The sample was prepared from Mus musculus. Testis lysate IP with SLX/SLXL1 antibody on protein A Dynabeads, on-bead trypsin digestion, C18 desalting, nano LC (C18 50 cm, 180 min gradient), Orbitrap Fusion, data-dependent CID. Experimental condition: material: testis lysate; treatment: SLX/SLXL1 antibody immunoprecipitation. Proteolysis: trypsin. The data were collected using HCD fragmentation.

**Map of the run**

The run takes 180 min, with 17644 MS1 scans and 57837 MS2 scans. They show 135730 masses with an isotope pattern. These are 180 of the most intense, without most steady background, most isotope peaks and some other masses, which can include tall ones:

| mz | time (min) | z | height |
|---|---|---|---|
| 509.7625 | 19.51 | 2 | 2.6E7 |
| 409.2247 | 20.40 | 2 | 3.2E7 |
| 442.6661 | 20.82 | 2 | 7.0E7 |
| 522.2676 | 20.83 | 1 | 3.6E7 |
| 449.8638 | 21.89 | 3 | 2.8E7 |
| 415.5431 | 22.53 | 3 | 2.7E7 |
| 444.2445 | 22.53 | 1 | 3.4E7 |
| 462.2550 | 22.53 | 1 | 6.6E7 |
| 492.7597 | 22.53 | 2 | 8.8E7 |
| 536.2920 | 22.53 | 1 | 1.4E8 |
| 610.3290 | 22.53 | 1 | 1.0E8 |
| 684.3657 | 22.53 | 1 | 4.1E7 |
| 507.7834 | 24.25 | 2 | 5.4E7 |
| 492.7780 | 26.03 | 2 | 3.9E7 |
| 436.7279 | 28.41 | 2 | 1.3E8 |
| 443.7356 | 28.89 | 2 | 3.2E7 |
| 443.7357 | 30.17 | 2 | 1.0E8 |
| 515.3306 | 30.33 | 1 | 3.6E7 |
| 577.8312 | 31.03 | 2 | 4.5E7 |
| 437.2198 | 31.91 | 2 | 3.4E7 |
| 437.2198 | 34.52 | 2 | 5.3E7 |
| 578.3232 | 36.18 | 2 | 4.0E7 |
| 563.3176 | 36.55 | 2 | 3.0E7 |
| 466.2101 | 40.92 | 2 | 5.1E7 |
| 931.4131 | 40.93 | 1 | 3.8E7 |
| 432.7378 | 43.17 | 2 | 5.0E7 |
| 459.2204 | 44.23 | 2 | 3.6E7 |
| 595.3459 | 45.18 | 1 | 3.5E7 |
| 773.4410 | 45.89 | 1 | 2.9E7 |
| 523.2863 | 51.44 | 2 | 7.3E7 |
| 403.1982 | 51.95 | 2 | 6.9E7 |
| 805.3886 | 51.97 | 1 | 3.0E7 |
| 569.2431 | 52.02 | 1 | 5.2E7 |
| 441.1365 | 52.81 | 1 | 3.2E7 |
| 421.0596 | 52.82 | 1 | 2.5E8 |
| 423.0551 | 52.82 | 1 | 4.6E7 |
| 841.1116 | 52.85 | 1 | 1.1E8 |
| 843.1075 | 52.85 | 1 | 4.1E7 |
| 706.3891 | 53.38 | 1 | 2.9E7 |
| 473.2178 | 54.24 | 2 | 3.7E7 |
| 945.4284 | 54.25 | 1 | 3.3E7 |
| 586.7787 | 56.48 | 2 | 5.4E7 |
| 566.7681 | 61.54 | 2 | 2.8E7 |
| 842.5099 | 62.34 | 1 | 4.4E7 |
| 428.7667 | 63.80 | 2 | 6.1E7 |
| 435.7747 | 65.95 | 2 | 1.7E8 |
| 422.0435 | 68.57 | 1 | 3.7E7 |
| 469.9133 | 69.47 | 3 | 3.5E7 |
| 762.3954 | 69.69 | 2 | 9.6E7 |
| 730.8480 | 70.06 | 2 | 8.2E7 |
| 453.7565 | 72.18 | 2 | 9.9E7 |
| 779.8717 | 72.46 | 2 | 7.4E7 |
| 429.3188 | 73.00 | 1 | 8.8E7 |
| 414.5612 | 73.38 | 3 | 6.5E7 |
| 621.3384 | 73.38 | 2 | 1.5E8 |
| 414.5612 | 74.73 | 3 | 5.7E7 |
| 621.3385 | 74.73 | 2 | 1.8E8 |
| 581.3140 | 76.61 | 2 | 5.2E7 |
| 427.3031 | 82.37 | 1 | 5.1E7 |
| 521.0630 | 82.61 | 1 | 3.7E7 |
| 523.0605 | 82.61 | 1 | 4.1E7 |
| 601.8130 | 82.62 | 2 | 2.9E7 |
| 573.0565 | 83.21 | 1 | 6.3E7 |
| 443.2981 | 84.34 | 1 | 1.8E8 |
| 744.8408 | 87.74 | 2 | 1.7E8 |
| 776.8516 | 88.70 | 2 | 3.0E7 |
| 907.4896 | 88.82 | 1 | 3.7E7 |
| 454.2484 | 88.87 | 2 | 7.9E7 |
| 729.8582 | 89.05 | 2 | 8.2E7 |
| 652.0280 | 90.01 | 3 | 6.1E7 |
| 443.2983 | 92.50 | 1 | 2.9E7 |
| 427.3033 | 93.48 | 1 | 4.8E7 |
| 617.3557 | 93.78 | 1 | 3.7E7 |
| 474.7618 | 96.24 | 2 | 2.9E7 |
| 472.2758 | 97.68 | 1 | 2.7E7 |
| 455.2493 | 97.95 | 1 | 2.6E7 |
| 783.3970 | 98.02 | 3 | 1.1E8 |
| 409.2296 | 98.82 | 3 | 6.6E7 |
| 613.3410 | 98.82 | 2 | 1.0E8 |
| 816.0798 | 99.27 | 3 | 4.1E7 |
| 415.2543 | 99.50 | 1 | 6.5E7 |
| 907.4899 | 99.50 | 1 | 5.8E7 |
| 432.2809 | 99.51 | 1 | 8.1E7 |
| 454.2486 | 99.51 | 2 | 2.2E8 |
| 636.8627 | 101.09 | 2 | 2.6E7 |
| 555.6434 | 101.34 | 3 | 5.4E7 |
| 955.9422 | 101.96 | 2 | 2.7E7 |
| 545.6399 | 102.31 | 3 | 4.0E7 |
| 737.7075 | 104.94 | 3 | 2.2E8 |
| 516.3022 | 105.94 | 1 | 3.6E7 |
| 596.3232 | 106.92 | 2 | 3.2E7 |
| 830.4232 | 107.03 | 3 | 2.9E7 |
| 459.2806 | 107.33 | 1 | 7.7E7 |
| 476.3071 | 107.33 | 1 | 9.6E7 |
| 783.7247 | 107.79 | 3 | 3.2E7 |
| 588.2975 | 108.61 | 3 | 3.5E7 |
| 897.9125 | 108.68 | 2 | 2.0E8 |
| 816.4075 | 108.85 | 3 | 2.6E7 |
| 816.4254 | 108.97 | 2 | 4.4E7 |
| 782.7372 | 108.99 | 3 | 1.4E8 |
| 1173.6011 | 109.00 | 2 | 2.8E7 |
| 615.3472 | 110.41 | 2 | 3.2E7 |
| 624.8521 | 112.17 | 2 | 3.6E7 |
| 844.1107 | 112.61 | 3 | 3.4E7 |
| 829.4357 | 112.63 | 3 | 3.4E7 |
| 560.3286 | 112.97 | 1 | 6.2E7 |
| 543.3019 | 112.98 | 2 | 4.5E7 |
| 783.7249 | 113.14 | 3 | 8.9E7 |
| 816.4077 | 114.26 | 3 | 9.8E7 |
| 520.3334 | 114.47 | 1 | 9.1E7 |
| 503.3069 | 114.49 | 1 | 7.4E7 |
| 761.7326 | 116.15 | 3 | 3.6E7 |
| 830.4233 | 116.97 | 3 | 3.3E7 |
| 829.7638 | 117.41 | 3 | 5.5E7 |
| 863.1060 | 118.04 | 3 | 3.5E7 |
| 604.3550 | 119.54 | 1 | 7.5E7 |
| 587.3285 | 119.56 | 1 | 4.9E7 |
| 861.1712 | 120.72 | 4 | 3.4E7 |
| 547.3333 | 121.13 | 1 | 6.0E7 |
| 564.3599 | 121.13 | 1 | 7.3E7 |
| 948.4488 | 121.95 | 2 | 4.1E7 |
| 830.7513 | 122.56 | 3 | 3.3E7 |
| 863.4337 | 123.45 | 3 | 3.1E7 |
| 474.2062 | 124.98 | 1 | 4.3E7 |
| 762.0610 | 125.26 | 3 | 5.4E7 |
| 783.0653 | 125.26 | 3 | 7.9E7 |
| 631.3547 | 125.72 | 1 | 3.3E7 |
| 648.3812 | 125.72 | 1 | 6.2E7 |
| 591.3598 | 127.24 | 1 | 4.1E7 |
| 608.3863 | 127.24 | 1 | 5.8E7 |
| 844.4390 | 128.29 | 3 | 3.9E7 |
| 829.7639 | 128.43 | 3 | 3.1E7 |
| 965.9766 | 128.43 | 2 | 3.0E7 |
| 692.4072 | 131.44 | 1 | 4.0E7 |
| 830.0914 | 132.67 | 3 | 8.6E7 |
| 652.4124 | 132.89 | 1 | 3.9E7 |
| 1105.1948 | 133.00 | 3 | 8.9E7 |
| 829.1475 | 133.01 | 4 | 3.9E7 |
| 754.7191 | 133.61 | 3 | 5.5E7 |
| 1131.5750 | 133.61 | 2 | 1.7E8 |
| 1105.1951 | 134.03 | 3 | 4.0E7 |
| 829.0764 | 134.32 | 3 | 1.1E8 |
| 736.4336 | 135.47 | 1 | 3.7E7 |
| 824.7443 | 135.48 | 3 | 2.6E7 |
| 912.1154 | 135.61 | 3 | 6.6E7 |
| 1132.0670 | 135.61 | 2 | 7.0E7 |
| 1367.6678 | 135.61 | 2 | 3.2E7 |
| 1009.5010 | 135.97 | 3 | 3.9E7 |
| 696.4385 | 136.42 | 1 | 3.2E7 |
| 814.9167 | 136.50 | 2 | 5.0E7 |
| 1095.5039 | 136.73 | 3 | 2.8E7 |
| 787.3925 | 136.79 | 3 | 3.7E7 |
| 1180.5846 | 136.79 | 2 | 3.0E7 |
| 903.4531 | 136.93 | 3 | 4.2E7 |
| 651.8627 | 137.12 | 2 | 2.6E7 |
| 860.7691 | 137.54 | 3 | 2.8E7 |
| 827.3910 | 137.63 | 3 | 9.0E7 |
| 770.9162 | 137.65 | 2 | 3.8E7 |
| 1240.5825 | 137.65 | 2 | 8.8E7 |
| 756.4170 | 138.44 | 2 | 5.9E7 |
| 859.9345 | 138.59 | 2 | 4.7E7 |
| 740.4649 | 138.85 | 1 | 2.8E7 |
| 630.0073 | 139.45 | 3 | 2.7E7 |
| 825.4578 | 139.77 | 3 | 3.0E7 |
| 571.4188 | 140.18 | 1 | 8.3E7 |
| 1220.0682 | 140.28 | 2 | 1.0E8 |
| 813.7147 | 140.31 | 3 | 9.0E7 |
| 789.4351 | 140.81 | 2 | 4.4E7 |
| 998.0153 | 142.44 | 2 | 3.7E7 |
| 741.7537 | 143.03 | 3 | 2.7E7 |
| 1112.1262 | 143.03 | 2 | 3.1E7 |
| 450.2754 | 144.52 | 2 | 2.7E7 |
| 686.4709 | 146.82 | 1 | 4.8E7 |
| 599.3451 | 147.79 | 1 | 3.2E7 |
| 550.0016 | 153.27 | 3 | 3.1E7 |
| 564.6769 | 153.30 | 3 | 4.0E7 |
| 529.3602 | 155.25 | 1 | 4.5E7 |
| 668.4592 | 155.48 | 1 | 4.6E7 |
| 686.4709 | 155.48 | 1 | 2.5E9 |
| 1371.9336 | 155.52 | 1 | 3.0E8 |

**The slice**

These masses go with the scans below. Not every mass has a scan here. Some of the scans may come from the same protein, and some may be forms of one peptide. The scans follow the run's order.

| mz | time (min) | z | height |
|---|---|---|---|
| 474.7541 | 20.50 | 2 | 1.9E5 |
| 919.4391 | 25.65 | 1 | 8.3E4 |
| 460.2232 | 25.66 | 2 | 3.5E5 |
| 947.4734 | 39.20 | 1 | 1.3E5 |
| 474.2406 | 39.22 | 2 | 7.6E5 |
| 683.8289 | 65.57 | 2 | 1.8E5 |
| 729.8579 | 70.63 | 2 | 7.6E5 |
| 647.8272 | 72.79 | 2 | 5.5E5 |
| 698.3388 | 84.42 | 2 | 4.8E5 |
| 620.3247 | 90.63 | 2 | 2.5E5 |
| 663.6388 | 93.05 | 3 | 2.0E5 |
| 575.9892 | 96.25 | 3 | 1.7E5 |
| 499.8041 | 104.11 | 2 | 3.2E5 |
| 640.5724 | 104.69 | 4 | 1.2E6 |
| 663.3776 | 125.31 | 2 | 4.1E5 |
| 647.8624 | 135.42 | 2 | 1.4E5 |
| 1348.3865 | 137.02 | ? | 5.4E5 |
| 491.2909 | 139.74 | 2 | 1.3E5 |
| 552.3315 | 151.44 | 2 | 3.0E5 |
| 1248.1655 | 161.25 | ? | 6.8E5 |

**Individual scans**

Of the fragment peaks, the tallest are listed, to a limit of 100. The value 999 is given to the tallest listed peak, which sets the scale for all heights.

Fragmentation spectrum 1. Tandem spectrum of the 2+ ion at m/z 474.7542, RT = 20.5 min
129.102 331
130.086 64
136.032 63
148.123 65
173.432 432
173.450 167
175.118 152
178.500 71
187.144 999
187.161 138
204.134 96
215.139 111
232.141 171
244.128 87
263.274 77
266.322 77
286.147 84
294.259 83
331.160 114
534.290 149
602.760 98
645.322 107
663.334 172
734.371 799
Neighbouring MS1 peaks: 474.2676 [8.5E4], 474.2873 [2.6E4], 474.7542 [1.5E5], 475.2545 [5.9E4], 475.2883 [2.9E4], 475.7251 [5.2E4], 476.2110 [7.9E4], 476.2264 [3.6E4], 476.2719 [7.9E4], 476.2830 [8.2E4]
Ions assigned: y2 204.134; y5 534.290; y6 663.334; y7 734.371; b2 215.139; y1-H2O 129.102; y1-NH3 130.086; y6-H2O 645.322; a2 187.144; int. DK 244.128; int. SDK 331.160
Match: TLAESDKGK [0.99]

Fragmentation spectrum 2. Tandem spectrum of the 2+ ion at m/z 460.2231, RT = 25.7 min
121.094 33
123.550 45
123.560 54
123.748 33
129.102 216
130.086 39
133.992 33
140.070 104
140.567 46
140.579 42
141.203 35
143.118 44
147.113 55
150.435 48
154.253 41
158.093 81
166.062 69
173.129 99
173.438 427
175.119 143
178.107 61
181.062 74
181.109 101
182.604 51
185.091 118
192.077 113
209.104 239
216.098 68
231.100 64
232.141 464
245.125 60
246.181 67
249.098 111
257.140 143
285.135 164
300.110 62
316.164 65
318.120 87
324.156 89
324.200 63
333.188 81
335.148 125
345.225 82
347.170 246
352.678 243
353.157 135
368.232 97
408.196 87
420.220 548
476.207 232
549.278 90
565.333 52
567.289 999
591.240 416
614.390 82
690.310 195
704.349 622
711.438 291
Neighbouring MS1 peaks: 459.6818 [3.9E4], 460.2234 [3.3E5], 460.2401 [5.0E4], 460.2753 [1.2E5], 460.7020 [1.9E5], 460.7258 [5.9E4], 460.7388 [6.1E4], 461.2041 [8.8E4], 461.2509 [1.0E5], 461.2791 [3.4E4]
Ions assigned: y1 175.119; y3 333.188; y4 420.220; y5 567.289; y6 704.349; y6²⁺ 352.678; b2 216.098; b3 353.157; y1-NH3 158.093; y2-NH3 245.125; y3-NH3 316.164; y5-H2O 549.278; y7-NH3²⁺ 408.196; b3-H2O 335.148
Match: SQHFSASR [0.99]

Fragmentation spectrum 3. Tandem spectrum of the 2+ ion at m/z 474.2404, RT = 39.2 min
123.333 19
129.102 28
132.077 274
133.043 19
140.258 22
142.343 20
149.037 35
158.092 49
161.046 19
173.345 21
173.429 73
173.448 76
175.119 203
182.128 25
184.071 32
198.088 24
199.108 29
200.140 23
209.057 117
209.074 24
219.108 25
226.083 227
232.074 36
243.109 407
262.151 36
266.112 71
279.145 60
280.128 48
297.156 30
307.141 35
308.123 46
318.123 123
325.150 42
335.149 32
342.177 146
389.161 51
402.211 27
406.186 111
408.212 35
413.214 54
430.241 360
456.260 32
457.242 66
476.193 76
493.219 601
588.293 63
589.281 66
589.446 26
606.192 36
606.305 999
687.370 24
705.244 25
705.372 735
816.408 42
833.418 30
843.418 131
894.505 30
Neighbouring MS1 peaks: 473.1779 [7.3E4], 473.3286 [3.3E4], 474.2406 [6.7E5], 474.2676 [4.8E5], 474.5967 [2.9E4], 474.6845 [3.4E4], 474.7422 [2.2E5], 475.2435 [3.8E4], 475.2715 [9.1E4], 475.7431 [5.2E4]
Ions assigned: y1 175.119; y2 335.149; y3 406.186; y4 493.219; y5 606.305; y6 705.372; b2 243.109; b3 342.177; y1-NH3 158.092; y2-NH3 318.123; y3-NH3 389.161; y4-NH3 476.193; y5-H2O 588.293; y5-NH3 589.281; y7-NH3 816.408; y7-H2O²⁺ 408.212; b2-NH3 226.083; b3-NH3 325.150; int. AC(+57.02) 232.074; immonium C(cam) 133.043
Match: NQVISAC(+57.02)R [0.99]

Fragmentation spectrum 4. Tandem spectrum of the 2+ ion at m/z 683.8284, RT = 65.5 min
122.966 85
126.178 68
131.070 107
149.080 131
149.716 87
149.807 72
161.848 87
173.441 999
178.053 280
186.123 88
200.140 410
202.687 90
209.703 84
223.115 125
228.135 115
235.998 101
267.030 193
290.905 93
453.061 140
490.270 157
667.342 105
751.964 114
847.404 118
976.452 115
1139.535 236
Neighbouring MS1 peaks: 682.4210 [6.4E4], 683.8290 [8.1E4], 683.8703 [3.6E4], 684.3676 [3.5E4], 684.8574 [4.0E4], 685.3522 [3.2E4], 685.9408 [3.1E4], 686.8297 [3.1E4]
Ions assigned: y4 490.270; y7 847.404; y8 976.452; y9 1139.535; b2 228.135; a2 200.140
Match: NIYEEVETNQK [0.90]

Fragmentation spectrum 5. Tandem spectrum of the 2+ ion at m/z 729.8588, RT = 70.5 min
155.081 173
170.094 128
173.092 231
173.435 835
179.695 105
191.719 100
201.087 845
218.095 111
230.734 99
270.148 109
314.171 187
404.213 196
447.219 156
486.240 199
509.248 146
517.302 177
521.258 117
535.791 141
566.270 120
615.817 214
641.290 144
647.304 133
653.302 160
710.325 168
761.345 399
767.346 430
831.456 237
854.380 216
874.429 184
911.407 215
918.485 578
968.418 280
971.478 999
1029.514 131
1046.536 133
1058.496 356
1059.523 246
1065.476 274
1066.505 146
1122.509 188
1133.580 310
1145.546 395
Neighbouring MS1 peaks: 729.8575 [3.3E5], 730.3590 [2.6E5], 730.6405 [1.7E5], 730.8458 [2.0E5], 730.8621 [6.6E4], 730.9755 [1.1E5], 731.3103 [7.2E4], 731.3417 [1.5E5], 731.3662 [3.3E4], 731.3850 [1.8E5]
Ions assigned: y4 447.219; y6 647.304; y7 761.345; y8 874.429; y9 971.478; y9²⁺ 486.240; y10 1058.496; y11 1145.546; b2 201.087; b3 314.171; a2 173.092
Match: AELSSPLNEADGQK [0.99]
Probably co-isolated: DDPSQSTNVLGEAK, 2+, precursor 730.85. Ions: y4 404.213; y8 831.456; y9 918.485; y11 1133.580

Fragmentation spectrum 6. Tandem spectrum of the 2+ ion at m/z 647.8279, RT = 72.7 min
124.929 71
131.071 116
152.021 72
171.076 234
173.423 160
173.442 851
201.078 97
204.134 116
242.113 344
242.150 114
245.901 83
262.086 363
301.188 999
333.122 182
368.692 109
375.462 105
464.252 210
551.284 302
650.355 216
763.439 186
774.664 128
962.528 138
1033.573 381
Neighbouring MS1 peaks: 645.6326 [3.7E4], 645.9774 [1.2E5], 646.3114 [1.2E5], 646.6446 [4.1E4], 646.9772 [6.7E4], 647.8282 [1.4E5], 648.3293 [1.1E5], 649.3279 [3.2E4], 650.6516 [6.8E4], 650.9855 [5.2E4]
Ions assigned: y2 204.134; y3 301.188; y4 464.252; y5 551.284; y6 650.355; y7 763.439; y9 962.528; y10 1033.573; b2 262.086; b3 333.122; int. QL 242.150
Match: TC(+57.02)AAQLVSYPGK [0.99]

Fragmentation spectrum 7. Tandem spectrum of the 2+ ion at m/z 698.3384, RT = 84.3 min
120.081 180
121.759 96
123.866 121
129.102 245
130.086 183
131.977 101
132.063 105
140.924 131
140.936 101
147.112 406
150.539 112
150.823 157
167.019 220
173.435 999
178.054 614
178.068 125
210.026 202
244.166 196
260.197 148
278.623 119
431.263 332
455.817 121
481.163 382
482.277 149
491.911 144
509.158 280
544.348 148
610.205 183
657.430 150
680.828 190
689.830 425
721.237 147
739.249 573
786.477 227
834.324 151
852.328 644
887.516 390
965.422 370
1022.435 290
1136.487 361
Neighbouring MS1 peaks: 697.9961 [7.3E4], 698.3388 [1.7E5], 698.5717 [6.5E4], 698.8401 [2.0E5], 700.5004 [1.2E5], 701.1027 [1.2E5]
Ions assigned: y1 147.112; y2 260.197; y4 431.263; y5 544.348; y6 657.430; y7 786.477; y8 887.516; b4 509.158; b5 610.205; b6 739.249; b7 852.328; b8 965.422; b9 1022.435; b10 1136.487; y1-H2O 129.102; y1-NH3 130.086; b6-H2O 721.237; b7-H2O 834.324; a4 481.163; precursor-NH3²⁺ 689.830
Match: C(+57.02)N(-17.03)NHTELLGNLK [0.35] / C(+57.02)NN(-17.03)HTELLGNLK [0.35]

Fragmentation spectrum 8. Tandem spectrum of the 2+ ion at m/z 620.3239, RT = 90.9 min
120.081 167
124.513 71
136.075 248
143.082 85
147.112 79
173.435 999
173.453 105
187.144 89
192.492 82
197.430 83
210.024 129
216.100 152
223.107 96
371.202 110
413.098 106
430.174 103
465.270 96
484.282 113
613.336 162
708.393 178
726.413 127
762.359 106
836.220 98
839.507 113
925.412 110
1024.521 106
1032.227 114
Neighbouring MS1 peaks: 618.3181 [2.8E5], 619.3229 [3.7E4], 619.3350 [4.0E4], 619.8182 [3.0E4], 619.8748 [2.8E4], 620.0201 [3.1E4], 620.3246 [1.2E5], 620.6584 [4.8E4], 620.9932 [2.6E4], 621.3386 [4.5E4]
Ions assigned: nothing assigned
Match: no reliable match

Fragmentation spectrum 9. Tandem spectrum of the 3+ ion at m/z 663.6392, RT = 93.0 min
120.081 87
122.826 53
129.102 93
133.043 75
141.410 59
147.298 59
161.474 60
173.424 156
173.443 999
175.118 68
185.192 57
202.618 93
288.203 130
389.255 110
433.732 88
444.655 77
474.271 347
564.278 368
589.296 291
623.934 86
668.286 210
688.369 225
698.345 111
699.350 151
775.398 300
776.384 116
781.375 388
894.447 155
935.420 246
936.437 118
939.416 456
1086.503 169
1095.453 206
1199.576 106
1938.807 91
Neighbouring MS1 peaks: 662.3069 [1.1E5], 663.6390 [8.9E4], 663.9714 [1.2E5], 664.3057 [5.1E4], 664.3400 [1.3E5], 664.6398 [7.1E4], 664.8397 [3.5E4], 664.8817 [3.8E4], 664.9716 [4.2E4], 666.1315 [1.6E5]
Ions assigned: y1 175.118; y2 288.203; y4 474.271; y5 589.296; y6 688.369; y7 775.398; y8 935.420; y9 1095.453; b6 668.286; b7 781.375; b8 894.447; immonium C(cam) 133.043
Match: MDGHVQLIC(+57.02)C(+57.02)SVDGEIR [0.99]

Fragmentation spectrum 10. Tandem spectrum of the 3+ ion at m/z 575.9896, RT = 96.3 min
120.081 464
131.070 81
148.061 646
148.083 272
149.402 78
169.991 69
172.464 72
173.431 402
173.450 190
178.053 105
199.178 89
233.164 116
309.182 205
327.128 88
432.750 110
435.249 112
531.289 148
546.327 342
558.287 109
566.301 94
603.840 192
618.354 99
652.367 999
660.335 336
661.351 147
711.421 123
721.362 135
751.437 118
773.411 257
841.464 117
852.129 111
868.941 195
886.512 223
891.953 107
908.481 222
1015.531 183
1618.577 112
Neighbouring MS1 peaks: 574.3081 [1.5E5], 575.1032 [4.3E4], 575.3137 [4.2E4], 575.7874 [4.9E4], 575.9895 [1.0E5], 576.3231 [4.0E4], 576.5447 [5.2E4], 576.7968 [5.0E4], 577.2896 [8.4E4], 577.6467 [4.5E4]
Ions assigned: y4 531.289; y5 660.335; y6 773.411; y7 886.512; y8 1015.531; b6 711.421; y7-NH3²⁺ 435.249
Match: KLNQNIELLEDQIR [0.90]

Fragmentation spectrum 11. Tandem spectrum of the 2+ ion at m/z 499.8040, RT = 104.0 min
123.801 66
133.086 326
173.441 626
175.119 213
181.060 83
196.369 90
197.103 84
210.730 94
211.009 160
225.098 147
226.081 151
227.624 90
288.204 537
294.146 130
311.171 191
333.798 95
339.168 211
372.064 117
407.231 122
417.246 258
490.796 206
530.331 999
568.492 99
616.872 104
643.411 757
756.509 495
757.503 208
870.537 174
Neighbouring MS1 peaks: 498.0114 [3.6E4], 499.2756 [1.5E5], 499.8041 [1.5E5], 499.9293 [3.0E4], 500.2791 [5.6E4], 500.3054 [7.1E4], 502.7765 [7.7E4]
Ions assigned: y1 175.119; y2 288.204; y3 417.246; y4 530.331; y5 643.411; y6 756.509; y7 870.537; b2-H2O 225.098; b2-NH3 226.081; b3-NH3 339.168; precursor-H2O²⁺ 490.796
Match: QNLLLELR [0.99]

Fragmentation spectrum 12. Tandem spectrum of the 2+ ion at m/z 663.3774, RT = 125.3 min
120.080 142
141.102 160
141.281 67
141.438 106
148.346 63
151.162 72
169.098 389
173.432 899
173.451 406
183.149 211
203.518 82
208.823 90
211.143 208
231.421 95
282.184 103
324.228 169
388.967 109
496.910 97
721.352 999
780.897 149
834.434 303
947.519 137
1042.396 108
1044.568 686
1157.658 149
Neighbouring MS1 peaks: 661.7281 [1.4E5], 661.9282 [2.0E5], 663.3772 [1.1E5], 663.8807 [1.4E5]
Ions assigned: y6 721.352; y7 834.434; y8 947.519; y9 1044.568; y10 1157.658; b2 169.098; b3 282.184; a2 141.102; int. PL-CO 183.149; int. PL 211.143; int. LPL 324.228; immonium F 120.080
Match: APLPLLPNFESK [0.90]

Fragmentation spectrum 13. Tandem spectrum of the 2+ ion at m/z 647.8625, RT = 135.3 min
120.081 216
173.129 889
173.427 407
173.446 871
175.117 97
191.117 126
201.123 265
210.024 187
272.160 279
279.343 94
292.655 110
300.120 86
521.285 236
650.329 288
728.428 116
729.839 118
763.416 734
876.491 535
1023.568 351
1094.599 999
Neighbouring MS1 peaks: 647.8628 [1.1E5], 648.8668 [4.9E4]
Ions assigned: y1 175.117; y4 521.285; y5 650.329; y6 763.416; y7 876.491; y8 1023.568; y9 1094.599; b2 201.123; b3 272.160; a2 173.129; immonium F 120.081
Match: TVAFLLEQAFR [0.99]

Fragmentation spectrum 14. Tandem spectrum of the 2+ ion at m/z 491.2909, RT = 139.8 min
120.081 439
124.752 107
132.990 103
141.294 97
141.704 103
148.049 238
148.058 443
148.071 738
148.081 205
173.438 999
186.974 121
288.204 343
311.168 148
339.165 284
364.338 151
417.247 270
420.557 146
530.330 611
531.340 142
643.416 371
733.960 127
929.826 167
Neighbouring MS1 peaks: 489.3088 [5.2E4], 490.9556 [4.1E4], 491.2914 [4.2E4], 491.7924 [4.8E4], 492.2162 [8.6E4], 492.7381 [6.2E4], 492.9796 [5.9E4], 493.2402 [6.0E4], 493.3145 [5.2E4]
Against scan 11, the neutral mass is about 17.03 Da lighter. Shared peaks include scan 11's y2, y3, y4 and y5.
Ions assigned: y2 288.204; y3 417.247; y4 530.330; y5 643.416; b3 339.165
Match: (-17.03)-QNLLLELR [0.99]

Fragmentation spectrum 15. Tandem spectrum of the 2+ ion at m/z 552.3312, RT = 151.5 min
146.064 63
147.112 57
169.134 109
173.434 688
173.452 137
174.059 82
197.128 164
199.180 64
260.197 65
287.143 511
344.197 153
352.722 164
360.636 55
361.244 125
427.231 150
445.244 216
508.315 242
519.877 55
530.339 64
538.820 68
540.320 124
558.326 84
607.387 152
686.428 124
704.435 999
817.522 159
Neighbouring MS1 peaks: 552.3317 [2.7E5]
Ions assigned: y1 147.112; y2 260.197; y3 361.244; y4 508.315; y5 607.387; y6 704.435; y6²⁺ 352.722; y7 817.522; b1 174.059; b2 287.143; y6-H2O 686.428; a1 146.064; int. PV-CO 169.134; int. PV 197.128; int. PVF 344.197; int. PVFT 445.244; int. PVFTL 558.326
Match: (+42.01)-MLLPVFTLK [0.99]

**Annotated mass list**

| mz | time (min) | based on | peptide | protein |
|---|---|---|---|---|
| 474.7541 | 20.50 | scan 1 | TLAESDKGK | Ncbp1 |
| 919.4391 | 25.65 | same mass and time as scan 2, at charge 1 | SQHFSASR | Bbs2 |
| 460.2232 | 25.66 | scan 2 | SQHFSASR | Bbs2 |
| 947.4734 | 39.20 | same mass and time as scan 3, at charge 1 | NQVISAC(+57.02)R | Bbs2 |
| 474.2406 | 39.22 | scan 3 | NQVISAC(+57.02)R | Bbs2 |
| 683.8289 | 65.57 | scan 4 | NIYEEVETNQK | Fam81b |
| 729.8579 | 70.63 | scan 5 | AELSSPLNEADGQK | Bbs2 |
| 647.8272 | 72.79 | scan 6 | TC(+57.02)AAQLVSYPGK | Ncbp1 |
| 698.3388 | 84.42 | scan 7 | C(+57.02)N(-17.03)NHTELLGNLK (only a guess) | Bbs2, if the peptide is right |
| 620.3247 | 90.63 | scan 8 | unknown | - |
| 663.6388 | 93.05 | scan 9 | MDGHVQLIC(+57.02)C(+57.02)SVDGEIR | Bbs2 |
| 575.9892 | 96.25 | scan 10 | KLNQNIELLEDQIR | Fam81b |
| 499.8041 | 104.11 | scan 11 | QNLLLELR | Bbs2 |
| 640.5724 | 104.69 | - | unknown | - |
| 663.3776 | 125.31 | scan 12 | APLPLLPNFESK | Lca5 |
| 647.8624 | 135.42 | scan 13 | TVAFLLEQAFR | Fam81b |
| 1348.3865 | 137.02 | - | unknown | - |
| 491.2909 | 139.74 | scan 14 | (-17.03)-QNLLLELR | Bbs2 |
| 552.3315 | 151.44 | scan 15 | (+42.01)-MLLPVFTLK | Bbs2 |
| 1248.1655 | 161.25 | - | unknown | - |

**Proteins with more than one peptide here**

- Scans 1 and 6: 2 peptides of Nuclear cap-binding protein subunit 1 (Ncbp1, Q3UYV9). These scans cover residues 331-342 and 575-583 of its 790 residues.
- Scans 2, 3, 5, 9, 11, 14 and 15: 6 peptides of BBSome complex member BBS2 (Bbs2, Q9CWF6). These scans cover residues 1-9, 49-56, 299-315, 346-353, 361-374 and 692-699 of its 721 residues. Scan 7 may belong here too.
- Scans 4, 10 and 13: 3 peptides of Family with sequence similarity 81, member B (Fam81b, A0A140LI28). These scans cover residues 104-114, 153-166 and 285-295 of its 432 residues.